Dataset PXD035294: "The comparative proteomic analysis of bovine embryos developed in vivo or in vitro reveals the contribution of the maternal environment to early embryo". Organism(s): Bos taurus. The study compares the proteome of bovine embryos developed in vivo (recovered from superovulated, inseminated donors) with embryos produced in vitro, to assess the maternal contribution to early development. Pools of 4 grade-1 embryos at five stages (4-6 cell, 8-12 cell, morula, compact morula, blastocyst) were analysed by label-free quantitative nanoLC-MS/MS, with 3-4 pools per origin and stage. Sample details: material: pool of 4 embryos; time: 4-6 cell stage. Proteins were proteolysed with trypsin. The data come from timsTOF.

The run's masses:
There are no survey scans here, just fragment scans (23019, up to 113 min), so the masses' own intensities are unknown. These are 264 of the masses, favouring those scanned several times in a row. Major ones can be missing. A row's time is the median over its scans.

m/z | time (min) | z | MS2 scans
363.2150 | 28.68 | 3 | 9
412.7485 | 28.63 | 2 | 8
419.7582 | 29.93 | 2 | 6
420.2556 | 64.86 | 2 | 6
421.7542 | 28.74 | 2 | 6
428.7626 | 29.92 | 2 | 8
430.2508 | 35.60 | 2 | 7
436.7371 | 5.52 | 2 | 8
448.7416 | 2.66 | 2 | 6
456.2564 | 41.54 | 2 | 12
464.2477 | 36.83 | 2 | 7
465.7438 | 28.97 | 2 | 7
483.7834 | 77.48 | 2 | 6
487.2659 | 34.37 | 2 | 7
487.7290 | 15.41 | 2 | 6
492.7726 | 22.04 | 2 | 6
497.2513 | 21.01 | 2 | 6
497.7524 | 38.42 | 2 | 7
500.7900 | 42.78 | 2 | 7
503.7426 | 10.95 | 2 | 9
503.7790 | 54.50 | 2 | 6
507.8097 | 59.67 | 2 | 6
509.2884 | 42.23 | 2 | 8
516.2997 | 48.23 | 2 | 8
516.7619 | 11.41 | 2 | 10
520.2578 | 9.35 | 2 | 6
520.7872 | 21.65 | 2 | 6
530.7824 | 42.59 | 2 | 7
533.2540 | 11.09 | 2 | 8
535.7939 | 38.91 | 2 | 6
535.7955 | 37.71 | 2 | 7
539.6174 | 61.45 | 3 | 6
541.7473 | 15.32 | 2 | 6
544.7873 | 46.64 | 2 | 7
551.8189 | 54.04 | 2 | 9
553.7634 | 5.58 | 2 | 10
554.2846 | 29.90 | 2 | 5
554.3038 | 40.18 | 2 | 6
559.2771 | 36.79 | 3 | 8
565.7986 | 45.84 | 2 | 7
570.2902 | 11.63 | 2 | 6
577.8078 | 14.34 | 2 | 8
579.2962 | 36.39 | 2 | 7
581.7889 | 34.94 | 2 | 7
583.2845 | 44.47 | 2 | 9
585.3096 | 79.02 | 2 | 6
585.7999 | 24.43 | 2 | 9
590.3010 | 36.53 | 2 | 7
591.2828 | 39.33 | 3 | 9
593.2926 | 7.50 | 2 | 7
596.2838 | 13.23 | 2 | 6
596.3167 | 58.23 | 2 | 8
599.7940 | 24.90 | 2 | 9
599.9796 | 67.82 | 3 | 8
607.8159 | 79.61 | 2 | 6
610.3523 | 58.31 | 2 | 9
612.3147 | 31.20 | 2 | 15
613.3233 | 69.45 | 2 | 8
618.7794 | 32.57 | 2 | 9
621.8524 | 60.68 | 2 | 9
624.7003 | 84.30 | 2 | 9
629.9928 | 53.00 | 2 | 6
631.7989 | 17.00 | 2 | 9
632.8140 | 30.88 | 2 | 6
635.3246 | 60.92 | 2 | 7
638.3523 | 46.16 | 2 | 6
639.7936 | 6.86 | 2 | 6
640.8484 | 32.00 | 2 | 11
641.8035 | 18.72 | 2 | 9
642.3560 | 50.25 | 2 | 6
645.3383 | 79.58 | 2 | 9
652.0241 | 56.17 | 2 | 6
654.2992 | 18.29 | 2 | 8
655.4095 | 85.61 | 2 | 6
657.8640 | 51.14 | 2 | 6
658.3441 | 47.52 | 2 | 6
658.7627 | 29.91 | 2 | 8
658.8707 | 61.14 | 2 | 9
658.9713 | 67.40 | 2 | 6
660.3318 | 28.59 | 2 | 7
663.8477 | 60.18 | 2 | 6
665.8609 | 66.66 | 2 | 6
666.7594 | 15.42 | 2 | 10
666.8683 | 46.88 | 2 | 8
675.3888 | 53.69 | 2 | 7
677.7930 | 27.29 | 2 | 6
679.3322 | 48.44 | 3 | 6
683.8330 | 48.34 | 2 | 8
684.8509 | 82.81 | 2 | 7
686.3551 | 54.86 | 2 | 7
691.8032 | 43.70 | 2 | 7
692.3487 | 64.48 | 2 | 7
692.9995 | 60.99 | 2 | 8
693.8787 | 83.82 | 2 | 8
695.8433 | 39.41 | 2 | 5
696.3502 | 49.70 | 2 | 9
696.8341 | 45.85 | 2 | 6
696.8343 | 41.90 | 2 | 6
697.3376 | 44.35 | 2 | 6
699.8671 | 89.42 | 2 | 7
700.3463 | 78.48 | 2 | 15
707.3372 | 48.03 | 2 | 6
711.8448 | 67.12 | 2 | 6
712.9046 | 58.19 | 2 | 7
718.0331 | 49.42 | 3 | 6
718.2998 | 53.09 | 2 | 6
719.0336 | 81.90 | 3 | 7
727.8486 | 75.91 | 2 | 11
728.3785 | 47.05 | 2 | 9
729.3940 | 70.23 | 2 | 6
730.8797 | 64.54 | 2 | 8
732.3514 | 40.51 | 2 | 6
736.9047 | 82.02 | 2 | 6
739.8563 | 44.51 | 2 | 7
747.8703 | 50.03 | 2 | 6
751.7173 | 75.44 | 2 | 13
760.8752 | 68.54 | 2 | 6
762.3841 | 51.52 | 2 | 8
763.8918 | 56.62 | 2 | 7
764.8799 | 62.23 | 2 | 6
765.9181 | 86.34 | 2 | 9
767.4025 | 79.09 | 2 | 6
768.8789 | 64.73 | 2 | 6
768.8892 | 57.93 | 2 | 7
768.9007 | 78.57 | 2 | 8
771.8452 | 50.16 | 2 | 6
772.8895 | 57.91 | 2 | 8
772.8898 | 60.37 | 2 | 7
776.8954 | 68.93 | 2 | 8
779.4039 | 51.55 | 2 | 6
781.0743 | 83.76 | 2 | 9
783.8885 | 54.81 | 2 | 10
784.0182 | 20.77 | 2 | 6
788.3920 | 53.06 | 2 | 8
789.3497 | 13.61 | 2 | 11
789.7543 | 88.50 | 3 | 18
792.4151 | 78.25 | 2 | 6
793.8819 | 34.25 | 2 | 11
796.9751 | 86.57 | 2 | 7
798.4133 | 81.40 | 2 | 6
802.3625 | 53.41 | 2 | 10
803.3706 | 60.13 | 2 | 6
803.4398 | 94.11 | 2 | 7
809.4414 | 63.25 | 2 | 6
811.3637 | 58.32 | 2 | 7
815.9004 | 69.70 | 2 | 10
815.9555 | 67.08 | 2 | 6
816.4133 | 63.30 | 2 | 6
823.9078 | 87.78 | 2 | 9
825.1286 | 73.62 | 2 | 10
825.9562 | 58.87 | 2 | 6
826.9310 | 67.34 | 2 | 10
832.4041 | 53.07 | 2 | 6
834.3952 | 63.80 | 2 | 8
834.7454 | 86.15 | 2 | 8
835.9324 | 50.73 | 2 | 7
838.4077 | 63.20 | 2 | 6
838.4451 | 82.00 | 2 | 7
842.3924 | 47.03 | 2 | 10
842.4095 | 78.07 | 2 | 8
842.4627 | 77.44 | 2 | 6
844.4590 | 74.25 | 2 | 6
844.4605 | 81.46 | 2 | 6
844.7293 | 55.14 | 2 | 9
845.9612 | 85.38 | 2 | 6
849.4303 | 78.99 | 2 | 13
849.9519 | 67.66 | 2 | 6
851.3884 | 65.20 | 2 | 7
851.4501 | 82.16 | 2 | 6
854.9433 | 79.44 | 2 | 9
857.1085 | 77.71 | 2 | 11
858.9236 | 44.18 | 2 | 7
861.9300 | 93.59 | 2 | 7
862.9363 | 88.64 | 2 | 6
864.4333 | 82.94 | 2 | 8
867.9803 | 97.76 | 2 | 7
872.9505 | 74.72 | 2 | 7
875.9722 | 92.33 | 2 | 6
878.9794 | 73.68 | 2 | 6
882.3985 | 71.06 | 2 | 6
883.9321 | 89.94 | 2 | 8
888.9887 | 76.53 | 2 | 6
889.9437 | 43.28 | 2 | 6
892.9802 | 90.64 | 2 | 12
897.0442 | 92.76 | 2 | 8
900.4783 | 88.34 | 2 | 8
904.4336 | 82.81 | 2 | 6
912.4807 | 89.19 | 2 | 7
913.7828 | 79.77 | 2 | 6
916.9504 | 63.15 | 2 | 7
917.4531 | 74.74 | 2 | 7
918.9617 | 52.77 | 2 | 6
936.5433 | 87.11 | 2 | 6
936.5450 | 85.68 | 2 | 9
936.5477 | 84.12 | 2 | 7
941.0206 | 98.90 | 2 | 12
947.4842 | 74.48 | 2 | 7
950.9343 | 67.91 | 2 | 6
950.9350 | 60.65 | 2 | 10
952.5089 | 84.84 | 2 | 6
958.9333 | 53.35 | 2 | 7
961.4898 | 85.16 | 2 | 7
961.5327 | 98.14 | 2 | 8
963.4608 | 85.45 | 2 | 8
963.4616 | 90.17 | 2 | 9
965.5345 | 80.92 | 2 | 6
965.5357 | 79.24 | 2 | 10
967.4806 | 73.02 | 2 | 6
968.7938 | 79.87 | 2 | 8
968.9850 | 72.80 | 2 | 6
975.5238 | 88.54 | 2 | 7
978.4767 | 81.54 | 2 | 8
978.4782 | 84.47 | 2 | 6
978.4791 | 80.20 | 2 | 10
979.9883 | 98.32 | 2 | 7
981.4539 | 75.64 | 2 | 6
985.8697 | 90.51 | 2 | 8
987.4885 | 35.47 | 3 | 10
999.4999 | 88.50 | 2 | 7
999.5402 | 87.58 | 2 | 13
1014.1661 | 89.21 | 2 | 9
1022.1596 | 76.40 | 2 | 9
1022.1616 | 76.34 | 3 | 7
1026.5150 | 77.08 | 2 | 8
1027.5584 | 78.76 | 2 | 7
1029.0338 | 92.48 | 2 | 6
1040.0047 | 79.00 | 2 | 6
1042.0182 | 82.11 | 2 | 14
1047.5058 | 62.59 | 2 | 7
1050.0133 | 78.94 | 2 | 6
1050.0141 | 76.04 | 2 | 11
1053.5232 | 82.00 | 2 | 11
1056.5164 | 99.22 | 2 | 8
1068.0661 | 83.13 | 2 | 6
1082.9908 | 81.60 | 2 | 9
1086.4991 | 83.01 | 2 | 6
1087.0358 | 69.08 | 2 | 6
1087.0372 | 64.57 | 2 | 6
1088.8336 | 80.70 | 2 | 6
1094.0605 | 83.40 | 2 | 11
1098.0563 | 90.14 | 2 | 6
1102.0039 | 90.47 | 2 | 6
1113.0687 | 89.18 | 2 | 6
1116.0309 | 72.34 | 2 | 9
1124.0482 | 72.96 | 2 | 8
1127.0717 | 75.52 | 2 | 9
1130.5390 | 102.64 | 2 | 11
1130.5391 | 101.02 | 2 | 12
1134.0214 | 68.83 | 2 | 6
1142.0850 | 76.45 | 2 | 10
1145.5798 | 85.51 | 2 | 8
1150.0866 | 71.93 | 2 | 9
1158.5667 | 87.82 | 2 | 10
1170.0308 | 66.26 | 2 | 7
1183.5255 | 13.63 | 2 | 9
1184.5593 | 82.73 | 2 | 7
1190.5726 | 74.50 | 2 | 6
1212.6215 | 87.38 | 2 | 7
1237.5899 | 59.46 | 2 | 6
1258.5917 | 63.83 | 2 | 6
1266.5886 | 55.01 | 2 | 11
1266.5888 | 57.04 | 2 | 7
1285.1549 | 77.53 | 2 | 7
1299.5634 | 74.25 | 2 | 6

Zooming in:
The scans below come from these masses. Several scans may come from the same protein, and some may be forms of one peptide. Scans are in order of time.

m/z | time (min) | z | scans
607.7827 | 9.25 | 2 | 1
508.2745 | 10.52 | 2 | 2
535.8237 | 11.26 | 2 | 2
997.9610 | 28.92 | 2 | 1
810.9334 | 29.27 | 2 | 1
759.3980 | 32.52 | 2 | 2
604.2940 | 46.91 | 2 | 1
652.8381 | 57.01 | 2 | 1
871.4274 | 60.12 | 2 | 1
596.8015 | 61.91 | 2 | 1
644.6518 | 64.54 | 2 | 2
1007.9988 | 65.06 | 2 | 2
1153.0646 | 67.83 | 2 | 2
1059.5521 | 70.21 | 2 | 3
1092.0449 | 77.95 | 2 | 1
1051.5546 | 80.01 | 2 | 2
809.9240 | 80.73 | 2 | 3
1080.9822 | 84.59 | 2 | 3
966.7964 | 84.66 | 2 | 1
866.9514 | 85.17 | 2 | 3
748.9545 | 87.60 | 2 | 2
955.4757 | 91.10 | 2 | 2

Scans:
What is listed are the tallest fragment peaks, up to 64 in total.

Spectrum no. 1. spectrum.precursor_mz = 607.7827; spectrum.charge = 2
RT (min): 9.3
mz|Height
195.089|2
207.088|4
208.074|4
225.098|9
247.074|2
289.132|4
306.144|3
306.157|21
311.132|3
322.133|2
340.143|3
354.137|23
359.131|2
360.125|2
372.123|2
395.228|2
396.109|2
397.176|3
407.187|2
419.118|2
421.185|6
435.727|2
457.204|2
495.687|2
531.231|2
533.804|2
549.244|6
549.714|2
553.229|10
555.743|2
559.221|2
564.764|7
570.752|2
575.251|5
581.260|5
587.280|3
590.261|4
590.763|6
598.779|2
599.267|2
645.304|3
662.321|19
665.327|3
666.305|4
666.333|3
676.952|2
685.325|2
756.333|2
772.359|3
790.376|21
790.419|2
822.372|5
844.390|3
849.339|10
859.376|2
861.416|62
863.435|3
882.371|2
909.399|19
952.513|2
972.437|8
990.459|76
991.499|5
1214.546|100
Fragment ions: 207.088 (b2-H2O), 225.098 (b2), 247.074 (int DM), 289.132 (y2-NH3), 306.157 (y2), 354.137 (b3), 421.185 (y3), 531.231 (y4-H2O), 549.244 (y4), 553.229 (b5), 555.743 (y9-NH3²⁺), 598.779 (parent-H2O²⁺), 599.267 (parent-NH3²⁺), 645.304 (y5-NH3), 662.321 (y5), 666.333 (b6), 772.359 (y6-H2O), 790.376 (y6), 844.390 (y7-NH3), 861.416 (y7), 909.399 (b8), 972.437 (y8-H2O), 990.459 (y8), 1214.546 (parent)
Proposed peptide: SHEAQIQDMR (99%)

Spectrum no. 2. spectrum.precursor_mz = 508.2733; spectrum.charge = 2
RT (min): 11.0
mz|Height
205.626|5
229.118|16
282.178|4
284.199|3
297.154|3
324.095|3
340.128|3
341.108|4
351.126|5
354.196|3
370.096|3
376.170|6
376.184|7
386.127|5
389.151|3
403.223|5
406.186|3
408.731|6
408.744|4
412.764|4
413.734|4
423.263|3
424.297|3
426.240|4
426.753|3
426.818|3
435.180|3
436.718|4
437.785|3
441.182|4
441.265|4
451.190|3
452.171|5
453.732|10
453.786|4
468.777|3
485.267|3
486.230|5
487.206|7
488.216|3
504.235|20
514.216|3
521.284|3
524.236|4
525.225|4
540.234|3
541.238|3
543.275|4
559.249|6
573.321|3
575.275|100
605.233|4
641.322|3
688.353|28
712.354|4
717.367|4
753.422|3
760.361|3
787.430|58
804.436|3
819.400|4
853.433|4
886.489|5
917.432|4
Fragment ions: 229.118 (b2), 376.184 (y3), 423.263 (b4-H2O), 441.265 (b4), 486.230 (y4-H2O), 487.206 (y4-NH3), 504.235 (y4), 575.275 (y5), 688.353 (y6), 787.430 (y7), 886.489 (y8)
Proposed peptide: EVVIAQNDK (99%)

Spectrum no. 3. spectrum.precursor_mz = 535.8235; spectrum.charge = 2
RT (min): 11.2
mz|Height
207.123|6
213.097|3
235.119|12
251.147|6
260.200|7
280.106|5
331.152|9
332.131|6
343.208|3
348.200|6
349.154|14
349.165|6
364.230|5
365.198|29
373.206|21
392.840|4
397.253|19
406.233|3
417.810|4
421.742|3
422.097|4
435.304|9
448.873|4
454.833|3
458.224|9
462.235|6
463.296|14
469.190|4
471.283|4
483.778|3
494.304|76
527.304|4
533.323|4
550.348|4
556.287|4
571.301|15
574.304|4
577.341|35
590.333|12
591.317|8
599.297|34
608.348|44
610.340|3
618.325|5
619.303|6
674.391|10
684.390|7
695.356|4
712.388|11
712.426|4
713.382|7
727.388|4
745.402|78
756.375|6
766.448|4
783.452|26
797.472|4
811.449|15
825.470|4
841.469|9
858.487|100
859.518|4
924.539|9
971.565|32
Fragment ions: 207.123 (int PH-CO), 235.119 (int PH), 251.147 (int LH), 348.200 (int PHL), 364.230 (int ILH), 373.206 (y6²⁺), 397.253 (y3), 406.233 (b7²⁺), 435.304 (a4), 463.296 (b4), 494.304 (y4), 527.304 (parent-NH3²⁺), 577.341 (b5), 591.317 (y5-NH3), 608.348 (y5), 674.391 (b6), 745.402 (y6), 783.452 (a7), 811.449 (b7), 841.469 (y7-NH3), 858.487 (y7), 924.539 (b8), 971.565 (y8)
Proposed peptide: VILHNPHLK (99%)

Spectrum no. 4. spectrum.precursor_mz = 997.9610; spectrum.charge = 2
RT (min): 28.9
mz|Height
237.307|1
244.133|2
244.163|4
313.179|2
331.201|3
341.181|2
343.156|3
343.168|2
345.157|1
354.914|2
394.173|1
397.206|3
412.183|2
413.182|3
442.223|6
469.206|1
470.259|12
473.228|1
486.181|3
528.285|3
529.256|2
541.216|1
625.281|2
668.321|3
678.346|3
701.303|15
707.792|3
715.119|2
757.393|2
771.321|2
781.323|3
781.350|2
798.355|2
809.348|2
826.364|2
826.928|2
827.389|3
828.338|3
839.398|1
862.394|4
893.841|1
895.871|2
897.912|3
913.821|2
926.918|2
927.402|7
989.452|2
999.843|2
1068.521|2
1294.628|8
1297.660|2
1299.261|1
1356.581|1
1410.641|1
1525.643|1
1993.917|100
Fragment ions: 244.133 (a3), 244.163 (y2), 343.156 (b4), 442.223 (b5), 470.259 (y4), 529.256 (b6), 701.303 (b8), 798.355 (b9), 862.394 (y18²⁺), 897.912 (y19²⁺), 927.402 (b10), 989.452 (parent-NH3²⁺), 1068.521 (y11), 1294.628 (y13), 1525.643 (b17)
Proposed peptide: AEAAVSGDPEAPGSNTAPEPK (99%)

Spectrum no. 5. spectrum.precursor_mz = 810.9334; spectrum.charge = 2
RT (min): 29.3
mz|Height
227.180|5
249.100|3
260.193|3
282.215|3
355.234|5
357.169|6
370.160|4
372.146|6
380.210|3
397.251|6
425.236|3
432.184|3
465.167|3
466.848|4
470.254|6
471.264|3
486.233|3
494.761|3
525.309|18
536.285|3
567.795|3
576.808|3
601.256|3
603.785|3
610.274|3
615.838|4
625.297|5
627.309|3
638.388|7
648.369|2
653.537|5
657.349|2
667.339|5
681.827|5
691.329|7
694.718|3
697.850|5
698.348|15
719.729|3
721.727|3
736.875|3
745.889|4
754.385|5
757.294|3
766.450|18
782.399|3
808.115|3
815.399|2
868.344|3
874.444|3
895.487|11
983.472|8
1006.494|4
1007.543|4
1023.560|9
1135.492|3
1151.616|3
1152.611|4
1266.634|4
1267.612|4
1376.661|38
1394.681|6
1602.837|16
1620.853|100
Fragment ions: 227.180 (b2), 260.193 (y2), 355.234 (b3), 372.146 (int QDQ), 397.251 (y3), 470.254 (b4), 525.309 (y4), 567.795 (y9-NH3²⁺), 625.297 (y10-NH3²⁺), 638.388 (y5), 697.850 (y11²⁺), 745.889 (y12-NH3²⁺), 754.385 (y12²⁺), 766.450 (y6), 895.487 (y7), 983.472 (b8), 1023.560 (y8), 1151.616 (y9), 1152.611 (y9 M+1), 1266.634 (y10), 1376.661 (y11-H2O), 1394.681 (y11), 1620.853 (parent)
Proposed peptide: LIQDQQEQIQHLK (99%)

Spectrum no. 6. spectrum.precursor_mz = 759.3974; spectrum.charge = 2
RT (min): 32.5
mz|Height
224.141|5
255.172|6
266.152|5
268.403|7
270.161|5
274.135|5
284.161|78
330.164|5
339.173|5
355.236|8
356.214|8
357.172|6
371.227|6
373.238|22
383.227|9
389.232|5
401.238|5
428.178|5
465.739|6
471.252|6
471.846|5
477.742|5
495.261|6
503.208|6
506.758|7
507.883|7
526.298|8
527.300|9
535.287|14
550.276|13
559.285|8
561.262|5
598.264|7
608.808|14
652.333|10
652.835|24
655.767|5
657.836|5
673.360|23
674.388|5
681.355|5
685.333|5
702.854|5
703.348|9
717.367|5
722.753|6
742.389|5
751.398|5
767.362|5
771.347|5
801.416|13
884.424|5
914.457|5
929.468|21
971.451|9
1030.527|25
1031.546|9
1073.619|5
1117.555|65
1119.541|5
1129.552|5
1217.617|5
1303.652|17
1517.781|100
Fragment ions: 274.135 (int SVS), 284.161 (b3-H2O), 371.227 (y3-H2O), 373.238 (a4), 383.227 (b4-H2O), 389.232 (y3), 401.238 (b4), 506.758 (y8-H2O²⁺), 526.298 (y4), 550.276 (y9-H2O²⁺), 559.285 (y9²⁺), 608.808 (y10²⁺), 652.333 (y11²⁺), 673.360 (y5), 702.854 (y12²⁺), 717.367 (b7), 801.416 (y6), 929.468 (y7), 1030.527 (y8), 1117.555 (y9), 1129.552 (b10), 1303.652 (y11), 1517.781 (parent)
Proposed peptide: LTSVSTQQFHEIK (99%)

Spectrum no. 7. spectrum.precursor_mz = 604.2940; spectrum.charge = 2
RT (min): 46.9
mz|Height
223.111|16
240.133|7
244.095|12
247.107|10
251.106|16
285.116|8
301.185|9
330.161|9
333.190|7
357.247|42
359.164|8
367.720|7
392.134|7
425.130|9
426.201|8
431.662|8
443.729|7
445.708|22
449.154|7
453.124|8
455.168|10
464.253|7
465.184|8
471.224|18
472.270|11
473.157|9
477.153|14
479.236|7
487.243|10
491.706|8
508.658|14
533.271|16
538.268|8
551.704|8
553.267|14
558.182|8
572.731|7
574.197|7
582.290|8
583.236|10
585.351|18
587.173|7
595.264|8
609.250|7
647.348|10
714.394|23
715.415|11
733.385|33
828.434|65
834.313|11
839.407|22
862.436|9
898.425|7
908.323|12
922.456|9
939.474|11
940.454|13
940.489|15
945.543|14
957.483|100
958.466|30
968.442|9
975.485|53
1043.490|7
Fragment ions: 223.111 (a2), 251.106 (b2), 357.247 (y3), 472.270 (y4), 477.153 (b4-NH3), 479.236 (y8²⁺), 585.351 (y5), 714.394 (y6), 828.434 (y7), 834.313 (b7-NH3), 939.474 (y8-H2O), 940.454 (y8-NH3), 957.483 (y8)
Proposed peptide: SYENELDPLK (99%)

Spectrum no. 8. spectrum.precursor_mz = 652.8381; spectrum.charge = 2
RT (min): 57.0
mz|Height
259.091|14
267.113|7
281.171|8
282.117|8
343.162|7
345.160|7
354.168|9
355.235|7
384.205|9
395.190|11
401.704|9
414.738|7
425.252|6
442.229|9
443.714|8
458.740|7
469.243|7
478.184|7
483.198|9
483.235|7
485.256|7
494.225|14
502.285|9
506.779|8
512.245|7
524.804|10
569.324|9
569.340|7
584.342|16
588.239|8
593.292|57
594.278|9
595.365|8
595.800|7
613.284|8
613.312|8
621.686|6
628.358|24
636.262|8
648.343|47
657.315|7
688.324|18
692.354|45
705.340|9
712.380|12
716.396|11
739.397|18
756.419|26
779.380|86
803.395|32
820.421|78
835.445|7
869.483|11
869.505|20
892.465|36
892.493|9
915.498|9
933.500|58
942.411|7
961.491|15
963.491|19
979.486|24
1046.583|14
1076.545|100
Fragment ions: 259.091 (b2), 354.168 (b3-H2O), 401.704 (y7-H2O²⁺), 458.740 (y8-NH3²⁺), 485.256 (b4), 494.225 (y4), 593.292 (y5), 613.312 (b5), 628.358 (y6-CH4SO), 692.354 (y6), 712.380 (b6), 756.419 (y7-CH4SO), 803.395 (y7-NH3), 820.421 (y7), 869.505 (y8-CH4SO), 915.498 (y8-H2O), 933.500 (y8), 1046.583 (y9)
Proposed peptide: EELLQVVEAM[Oxidation]K (99%)

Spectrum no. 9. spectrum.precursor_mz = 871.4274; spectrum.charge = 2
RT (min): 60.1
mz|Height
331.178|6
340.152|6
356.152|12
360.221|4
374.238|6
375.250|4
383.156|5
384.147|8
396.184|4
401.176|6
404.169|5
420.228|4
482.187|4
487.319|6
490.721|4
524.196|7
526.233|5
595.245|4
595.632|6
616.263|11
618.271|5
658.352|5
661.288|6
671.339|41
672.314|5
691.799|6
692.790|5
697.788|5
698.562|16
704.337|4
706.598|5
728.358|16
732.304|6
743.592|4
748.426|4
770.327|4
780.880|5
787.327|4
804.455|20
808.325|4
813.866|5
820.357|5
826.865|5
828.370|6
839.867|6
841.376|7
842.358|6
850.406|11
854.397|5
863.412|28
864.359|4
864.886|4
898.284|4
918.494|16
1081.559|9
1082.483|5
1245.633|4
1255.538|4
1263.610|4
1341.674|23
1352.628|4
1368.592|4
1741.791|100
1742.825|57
Fragment ions: 374.238 (y3), 384.147 (b4-NH3), 401.176 (b4), 487.319 (y4), 595.245 (int PYYNG), 661.288 (b6), 671.339 (y11²⁺), 728.358 (y12²⁺), 804.455 (y7), 918.494 (y8), 1081.559 (y9), 1255.538 (b11), 1341.674 (y11), 1368.592 (b12)
Proposed peptide: AQSNPYYNGPYLNLK (99%)

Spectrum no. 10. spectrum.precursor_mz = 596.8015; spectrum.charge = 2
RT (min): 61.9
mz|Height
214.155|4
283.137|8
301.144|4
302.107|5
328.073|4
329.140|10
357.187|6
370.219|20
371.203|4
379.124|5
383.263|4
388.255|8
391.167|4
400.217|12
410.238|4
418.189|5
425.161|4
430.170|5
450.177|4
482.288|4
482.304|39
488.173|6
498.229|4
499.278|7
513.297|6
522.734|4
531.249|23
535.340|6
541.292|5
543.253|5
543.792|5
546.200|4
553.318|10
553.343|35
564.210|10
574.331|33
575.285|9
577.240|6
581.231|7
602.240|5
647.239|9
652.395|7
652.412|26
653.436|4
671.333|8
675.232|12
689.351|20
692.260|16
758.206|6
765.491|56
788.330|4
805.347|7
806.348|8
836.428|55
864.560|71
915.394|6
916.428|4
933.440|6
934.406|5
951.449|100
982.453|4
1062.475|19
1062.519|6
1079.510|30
Fragment ions: 214.155 (a2), 388.255 (y3), 430.170 (int DWQ), 531.249 (y8-H2O²⁺), 543.253 (int DWQI), 574.331 (y4), 577.240 (int FDWQ), 602.240 (b5-NH3), 689.351 (y5), 788.330 (b6-NH3), 805.347 (b6), 836.428 (y6), 915.394 (b7-H2O), 933.440 (y7-H2O), 951.449 (y7), 1062.475 (y8-NH3), 1079.510 (y8)
Proposed peptide: LQDFDWQIK (99%)
Looks chimeric with: GDGVVLVAPPLR (2+, m/z 596.85): 482.304 (y4), 541.292 (b6), 553.343 (y5), 652.412 (y6), 765.491 (y7), 864.560 (y8)

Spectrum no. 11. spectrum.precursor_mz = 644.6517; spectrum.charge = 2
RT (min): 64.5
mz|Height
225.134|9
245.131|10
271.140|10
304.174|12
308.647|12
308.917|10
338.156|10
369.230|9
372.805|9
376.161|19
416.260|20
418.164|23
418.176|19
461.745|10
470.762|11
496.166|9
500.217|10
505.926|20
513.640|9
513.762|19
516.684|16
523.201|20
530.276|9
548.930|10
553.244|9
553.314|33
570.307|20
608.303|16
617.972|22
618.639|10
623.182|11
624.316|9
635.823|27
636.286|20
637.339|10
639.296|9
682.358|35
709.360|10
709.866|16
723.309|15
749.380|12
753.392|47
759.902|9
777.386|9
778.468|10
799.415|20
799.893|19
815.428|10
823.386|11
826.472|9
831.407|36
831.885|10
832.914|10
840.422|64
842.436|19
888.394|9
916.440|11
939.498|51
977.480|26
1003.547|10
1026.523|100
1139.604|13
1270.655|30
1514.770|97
Fragment ions: no ion series assigned
Proposed peptide: not identified
Some peaks fit a peptide that may have been co-isolated: NGVM[Oxidation]PFMLSVSAEHLQR (3+, m/z 644.65): 271.140 (b3), 416.260 (y3), 418.176 (b4), 939.498 (y8), 1270.655 (y11), 1514.770 (y13)

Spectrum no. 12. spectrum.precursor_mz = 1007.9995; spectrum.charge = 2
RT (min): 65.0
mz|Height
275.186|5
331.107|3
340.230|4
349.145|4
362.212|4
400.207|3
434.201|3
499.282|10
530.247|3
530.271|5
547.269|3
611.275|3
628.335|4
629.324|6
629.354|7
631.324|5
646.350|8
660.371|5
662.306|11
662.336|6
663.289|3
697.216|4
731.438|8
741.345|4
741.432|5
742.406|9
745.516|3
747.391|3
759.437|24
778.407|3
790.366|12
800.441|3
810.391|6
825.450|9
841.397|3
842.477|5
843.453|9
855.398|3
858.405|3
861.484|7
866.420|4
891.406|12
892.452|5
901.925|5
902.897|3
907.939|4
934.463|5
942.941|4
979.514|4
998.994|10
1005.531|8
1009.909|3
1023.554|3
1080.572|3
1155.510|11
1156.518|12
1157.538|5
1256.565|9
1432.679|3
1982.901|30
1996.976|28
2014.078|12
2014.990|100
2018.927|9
Fragment ions: 434.201 (int ANTF), 499.282 (b5), 628.335 (b6-H2O), 629.324 (b6-NH3), 646.350 (b6), 662.306 (y6), 731.438 (a7), 741.432 (b7-H2O), 742.406 (b7-NH3), 759.437 (b7), 790.366 (y7), 842.477 (b8-H2O), 843.453 (b8-NH3), 866.420 (y15²⁺), 891.406 (y8), 901.925 (y16²⁺), 942.941 (y17-NH3²⁺), 998.994 (parent-H2O²⁺), 1005.531 (b9-H2O), 1023.554 (b9), 1155.510 (y10), 1156.518 (y10 M+1), 1256.565 (y11), 2014.990 (parent)
Proposed peptide: IVANTFITYTTQTDGDVR (99%)

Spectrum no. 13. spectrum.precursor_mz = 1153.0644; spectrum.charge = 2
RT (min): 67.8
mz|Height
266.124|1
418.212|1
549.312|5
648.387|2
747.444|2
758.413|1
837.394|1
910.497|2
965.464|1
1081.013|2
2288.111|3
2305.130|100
Fragment ions: 266.124 (b3), 418.212 (b5-H2O), 549.312 (b6), 648.387 (b7), 747.444 (b8), 837.394 (y7), 910.497 (b9), 965.464 (y8), 2305.130 (parent)
Proposed peptide: GAHGIIVVYDVTDQESFNNVK (90%)

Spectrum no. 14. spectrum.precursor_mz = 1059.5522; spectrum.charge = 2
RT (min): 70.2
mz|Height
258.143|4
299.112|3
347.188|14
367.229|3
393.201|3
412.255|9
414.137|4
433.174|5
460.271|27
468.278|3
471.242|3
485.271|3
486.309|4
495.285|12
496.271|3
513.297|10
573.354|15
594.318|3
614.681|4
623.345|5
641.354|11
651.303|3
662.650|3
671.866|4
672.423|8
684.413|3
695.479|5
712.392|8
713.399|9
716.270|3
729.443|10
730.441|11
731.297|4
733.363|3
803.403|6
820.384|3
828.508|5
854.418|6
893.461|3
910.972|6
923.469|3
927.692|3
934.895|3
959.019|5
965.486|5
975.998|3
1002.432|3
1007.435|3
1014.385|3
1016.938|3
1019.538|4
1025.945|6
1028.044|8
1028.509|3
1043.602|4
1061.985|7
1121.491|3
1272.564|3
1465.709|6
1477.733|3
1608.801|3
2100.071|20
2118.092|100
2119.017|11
Fragment ions: 258.143 (y2-H2O), 347.188 (y3), 412.255 (b4), 460.271 (y4), 495.285 (b5-H2O), 496.271 (b5-NH3), 513.297 (b5), 573.354 (y5), 623.345 (b6-H2O), 641.354 (b6), 672.423 (y6), 712.392 (b7), 729.443 (y7), 803.403 (y15²⁺), 828.508 (y8), 965.486 (y18-H2O²⁺), 1043.602 (y10), 1272.564 (b12-H2O), 1477.733 (y14), 2118.092 (parent)
Proposed peptide: AVQLTQAM[Oxidation]DTNTVGVLLAEK (99%)

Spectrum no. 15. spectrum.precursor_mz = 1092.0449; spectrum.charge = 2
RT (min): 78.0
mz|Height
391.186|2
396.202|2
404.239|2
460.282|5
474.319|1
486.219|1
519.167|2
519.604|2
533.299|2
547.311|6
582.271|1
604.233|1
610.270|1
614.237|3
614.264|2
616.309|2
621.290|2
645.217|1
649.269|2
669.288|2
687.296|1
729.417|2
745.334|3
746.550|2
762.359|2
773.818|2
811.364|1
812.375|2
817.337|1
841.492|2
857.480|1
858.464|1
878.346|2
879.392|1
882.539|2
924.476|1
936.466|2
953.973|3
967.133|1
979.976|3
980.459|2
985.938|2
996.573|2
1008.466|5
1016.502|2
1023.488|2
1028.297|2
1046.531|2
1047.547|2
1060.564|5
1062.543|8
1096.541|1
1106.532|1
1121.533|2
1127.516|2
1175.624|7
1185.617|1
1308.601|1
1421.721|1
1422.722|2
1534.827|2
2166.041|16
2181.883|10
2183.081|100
Fragment ions: 391.186 (b3), 460.282 (y4), 547.311 (y5), 649.269 (b5), 729.417 (y7-H2O), 745.334 (b6-NH3), 762.359 (b6), 953.973 (y17²⁺), 980.459 (a8), 1008.466 (b8), 1062.543 (y10), 1121.533 (b9), 1175.624 (y11), 1421.721 (y13), 1422.722 (y13 M+1), 1534.827 (y14), 2183.081 (parent)
Proposed peptide: YLNEELM[Oxidation]VLNSNSISLTAR (90%)

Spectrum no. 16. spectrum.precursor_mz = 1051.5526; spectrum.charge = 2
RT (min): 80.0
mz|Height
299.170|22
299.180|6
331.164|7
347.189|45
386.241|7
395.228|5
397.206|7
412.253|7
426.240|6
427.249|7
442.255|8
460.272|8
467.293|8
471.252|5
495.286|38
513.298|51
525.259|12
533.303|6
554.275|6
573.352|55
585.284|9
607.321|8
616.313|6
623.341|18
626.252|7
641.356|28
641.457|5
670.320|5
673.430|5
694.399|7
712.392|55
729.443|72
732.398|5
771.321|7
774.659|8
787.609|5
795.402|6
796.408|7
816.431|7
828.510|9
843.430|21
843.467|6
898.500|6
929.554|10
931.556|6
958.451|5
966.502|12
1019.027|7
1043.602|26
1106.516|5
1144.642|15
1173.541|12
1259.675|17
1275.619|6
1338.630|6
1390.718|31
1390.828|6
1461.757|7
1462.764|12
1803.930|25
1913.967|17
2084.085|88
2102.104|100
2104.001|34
Relative to scan 14, the neutral mass is about 16.00 Da lighter. The peaks in common include scan 14's b6, b7, y3, y4, y5, y7, y8 and y10. Shifted by that mass, divided by the ion's charge: that scan's y14 to 1461.757, y15²⁺ to 795.402.
Fragment ions: 299.170 (b3), 347.189 (y3), 395.228 (b4-NH3), 412.253 (b4), 427.249 (int LLAE), 442.255 (y4-H2O), 460.272 (y4), 471.252 (int QLTQ), 495.286 (b5-H2O), 513.298 (b5), 573.352 (y5), 623.341 (b6-H2O), 641.356 (b6), 712.392 (b7), 729.443 (y7), 795.402 (y15²⁺), 828.510 (y8), 843.430 (b8), 929.554 (y9), 958.451 (b9), 966.502 (y18²⁺), 1043.602 (y10), 1144.642 (y11), 1173.541 (b11), 1259.675 (y12), 1390.718 (y13), 1461.757 (y14), 1462.764 (y14 M+1), 1803.930 (y17), 1913.967 (y18-H2O), 2102.104 (parent)
Proposed peptide: AVQLTQAMDTNTVGVLLAEK (99%)

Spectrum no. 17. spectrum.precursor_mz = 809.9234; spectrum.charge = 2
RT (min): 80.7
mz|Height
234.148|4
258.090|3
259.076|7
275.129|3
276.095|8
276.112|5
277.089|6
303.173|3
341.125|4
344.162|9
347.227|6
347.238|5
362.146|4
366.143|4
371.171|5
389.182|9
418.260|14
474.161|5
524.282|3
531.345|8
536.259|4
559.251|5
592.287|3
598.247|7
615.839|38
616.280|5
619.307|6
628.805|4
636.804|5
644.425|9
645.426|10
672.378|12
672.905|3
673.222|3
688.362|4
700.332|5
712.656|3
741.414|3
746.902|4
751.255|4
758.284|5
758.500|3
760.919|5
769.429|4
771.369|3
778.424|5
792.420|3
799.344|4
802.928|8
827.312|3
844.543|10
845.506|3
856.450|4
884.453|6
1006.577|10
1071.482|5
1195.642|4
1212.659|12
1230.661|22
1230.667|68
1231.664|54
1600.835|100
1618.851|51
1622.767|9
Fragment ions: 258.090 (b2-H2O), 259.076 (b2-NH3), 276.095 (b2), 347.227 (y3), 371.171 (b3-H2O), 389.182 (b3), 418.260 (y4), 474.161 (int PEC[Carbamidomethyl]S), 531.345 (y5), 598.247 (b5-NH3), 615.839 (y11²⁺), 644.425 (y6), 672.378 (y12²⁺), 700.332 (int PEC[Carbamidomethyl]SLL), 758.284 (b6-NH3), 844.543 (y8), 1071.482 (b9-NH3), 1212.659 (y11-H2O), 1230.667 (y11), 1231.664 (y11 M+1), 1618.851 (parent)
Proposed peptide: QM[Oxidation]LPEC[Carbamidomethyl]SLLLALSK (99%)

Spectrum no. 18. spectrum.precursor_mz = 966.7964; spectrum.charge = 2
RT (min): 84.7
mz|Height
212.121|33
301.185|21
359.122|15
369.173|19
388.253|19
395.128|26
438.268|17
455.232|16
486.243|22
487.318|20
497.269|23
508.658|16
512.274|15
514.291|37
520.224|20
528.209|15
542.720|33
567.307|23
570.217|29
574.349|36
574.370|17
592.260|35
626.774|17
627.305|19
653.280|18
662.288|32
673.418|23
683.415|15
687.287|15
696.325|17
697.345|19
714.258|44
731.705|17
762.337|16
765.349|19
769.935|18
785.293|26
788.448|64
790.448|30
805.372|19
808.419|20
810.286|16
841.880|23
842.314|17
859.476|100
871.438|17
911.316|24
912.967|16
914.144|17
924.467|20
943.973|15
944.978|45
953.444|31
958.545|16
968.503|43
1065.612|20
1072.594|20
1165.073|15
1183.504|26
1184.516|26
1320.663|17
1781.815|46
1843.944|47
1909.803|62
Fragment ions: no ion series assigned
Proposed peptide: no confident match

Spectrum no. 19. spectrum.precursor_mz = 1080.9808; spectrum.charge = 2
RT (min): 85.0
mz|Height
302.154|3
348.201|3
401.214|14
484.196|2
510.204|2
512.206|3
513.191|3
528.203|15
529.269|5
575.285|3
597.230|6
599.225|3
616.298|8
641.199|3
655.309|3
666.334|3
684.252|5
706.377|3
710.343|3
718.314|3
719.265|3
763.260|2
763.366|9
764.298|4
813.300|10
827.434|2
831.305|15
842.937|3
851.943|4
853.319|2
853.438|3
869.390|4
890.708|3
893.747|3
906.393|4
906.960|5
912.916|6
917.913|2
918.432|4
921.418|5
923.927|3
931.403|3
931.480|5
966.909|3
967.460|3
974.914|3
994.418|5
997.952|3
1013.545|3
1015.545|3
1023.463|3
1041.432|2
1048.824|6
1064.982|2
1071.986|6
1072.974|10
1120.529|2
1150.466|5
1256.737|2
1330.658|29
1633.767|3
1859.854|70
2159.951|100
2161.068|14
Fragment ions: 401.214 (y3), 510.204 (b4-H2O), 528.203 (b4), 529.269 (y4), 597.230 (b5-H2O), 616.298 (y5), 684.252 (b6-H2O), 763.366 (y6), 813.300 (b7-H2O), 831.305 (b7), 921.418 (y16-H2O²⁺), 1023.463 (y17²⁺), 1041.432 (b9), 1071.986 (parent-H2O²⁺), 1120.529 (y9), 1330.658 (y11), 1633.767 (y14), 1859.854 (y16)
Proposed peptide: DWPESSEPIEDIFSQPER (99%)

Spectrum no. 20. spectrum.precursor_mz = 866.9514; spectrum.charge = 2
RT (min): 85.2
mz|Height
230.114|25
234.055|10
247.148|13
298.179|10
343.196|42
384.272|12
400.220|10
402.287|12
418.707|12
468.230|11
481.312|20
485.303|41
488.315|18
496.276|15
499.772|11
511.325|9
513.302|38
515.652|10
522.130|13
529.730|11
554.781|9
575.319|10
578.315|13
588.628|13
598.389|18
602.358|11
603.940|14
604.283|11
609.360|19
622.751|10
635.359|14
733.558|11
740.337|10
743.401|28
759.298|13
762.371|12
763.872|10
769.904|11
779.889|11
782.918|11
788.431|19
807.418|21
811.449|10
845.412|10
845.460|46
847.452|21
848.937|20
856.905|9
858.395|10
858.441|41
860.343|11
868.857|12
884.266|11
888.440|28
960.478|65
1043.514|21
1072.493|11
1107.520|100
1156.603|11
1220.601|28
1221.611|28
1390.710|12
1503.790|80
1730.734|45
Fragment ions: 230.114 (b2), 343.196 (b3), 400.220 (b4), 485.303 (a5), 488.315 (y4), 496.276 (b5-NH3), 513.302 (b5), 602.358 (y5), 609.360 (b6-NH3), 743.401 (y13-H2O²⁺), 788.431 (y6), 807.418 (y14-H2O²⁺), 845.460 (y7), 858.441 (parent-NH3²⁺), 888.440 (b8), 960.478 (y8), 1043.514 (y9-CH4SO), 1107.520 (y9), 1156.603 (y10-CH4SO), 1220.601 (y10), 1221.611 (y10 M+1), 1390.710 (y12), 1503.790 (y13)
Proposed peptide: TQLGLIM[Oxidation]DGWNSLIR (99%)

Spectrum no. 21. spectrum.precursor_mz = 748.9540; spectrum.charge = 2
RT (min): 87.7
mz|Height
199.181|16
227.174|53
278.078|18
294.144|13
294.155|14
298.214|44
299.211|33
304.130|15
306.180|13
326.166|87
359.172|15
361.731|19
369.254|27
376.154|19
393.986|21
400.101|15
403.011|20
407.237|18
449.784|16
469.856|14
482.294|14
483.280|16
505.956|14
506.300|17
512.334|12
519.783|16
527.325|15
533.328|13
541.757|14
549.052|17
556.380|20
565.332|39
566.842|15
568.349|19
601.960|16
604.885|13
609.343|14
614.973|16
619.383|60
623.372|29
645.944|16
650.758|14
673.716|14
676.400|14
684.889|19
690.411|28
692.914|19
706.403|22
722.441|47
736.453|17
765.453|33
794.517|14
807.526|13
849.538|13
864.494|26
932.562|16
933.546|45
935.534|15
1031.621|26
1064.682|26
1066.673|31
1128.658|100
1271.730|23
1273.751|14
Fragment ions: 199.181 (a2), 227.174 (b2), 294.144 (y2), 298.214 (b3), 369.254 (b4), 407.237 (y3), 506.300 (y4), 619.383 (y5), 623.372 (int PVELAL), 676.400 (b7-H2O), 690.411 (y6), 932.562 (y8), 1031.621 (y9), 1128.658 (y10)
Proposed peptide: ILAAPVELALVIM[Oxidation]K (99%)

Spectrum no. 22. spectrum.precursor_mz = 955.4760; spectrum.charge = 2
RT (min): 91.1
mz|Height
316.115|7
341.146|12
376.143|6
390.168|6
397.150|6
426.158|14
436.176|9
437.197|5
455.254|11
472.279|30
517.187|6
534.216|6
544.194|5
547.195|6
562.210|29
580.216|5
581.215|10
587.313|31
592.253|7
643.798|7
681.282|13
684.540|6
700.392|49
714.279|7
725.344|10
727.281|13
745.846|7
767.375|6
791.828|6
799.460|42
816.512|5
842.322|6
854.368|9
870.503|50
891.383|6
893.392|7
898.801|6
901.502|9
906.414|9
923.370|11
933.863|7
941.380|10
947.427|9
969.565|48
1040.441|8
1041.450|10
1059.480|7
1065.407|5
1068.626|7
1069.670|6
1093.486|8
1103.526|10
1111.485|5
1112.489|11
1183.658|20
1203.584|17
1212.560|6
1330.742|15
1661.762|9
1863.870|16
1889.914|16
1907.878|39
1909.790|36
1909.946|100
Fragment ions: 316.115 (b3), 455.254 (y4-NH3), 472.279 (y4), 562.210 (b5-H2O), 580.216 (b5), 587.313 (y5), 700.392 (y6), 727.281 (b6), 799.460 (y7), 842.322 (b7), 870.503 (y8), 923.370 (b8-H2O), 941.380 (b8), 969.565 (y9), 1040.441 (b9), 1041.450 (b9 M+1), 1068.626 (y10), 1093.486 (b10-H2O), 1111.485 (b10), 1183.658 (y11), 1330.742 (y12), 1909.946 (parent)
Proposed peptide: EGETYFDVVAVIDPVTR (99%)

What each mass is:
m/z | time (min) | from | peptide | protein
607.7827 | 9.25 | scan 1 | SHEAQIQDMR | MYH10
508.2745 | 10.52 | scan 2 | EVVIAQNDK | SEC31A
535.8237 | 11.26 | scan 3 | VILHNPHLK | NLRP9
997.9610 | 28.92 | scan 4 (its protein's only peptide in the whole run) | AEAAVSGDPEAPGSNTAPEPK | UBXN6 (rests on one peptide)
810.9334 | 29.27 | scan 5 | LIQDQQEQIQHLK | RAD50
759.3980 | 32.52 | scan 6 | LTSVSTQQFHEIK | KIF20A
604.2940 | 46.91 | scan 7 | SYENELDPLK | RAD50
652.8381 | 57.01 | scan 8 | EELLQVVEAM[Oxidation]K | KIF20A
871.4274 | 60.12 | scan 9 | AQSNPYYNGPYLNLK | LMO7
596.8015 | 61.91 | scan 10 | LQDFDWQIK | COMMD8
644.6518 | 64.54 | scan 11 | not assigned | -
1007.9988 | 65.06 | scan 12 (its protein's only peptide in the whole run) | IVANTFITYTTQTDGDVR | NFXL1 (rests on one peptide)
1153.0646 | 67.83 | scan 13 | GAHGIIVVYDVTDQESFNNVK | RAB1A
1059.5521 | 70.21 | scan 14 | AVQLTQAM[Oxidation]DTNTVGVLLAEK | SEC31A
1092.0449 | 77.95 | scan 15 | YLNEELM[Oxidation]VLNSNSISLTAR | LMO7
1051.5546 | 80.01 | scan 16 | AVQLTQAMDTNTVGVLLAEK | SEC31A
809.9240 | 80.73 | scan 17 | QM[Oxidation]LPEC[Carbamidomethyl]SLLLALSK | NLRP9
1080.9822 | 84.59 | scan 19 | DWPESSEPIEDIFSQPER | NLRP9
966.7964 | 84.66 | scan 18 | not assigned | -
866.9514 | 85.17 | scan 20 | TQLGLIM[Oxidation]DGWNSLIR | SACM1L
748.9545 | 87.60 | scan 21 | ILAAPVELALVIM[Oxidation]K | UGGT1
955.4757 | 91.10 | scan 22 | EGETYFDVVAVIDPVTR | UGGT1

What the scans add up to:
- Scans 2, 14 and 16: 2 peptides of Protein transport protein Sec31A (SEC31A, A0AAA9SZZ0). These scans cover residues 112-120 and 730-749 of its 1253 residues.
- Scans 3, 17 and 19: 3 peptides of NACHT, LRR and PYD domains-containing protein 9 (NLRP9, Q288C4). These scans cover residues 209-226, 268-281 and 685-693 of its 996 residues.
- Scans 5 and 7: 2 peptides of DNA repair protein RAD50 (RAD50, G3X6W2). These scans cover residues 243-252 and 852-864 of its 1312 residues.
- Scans 6 and 8: 2 peptides of Kinesin-like protein KIF20A (KIF20A, Q29RT6). These scans cover residues 560-570 and 679-691 of its 888 residues.
- Scans 9 and 15: 2 peptides of LIM domain 7 (LMO7, A0A3Q1M7E1). These scans cover residues 125-139 and 1390-1408 of its 1781 residues.
- Scans 21 and 22: 2 peptides of UDP-glucose ceramide glucosyltransferase-like 1 (UGGT1, A0AAA9TE87). These scans cover residues 334-347 and 992-1008 of its 1567 residues.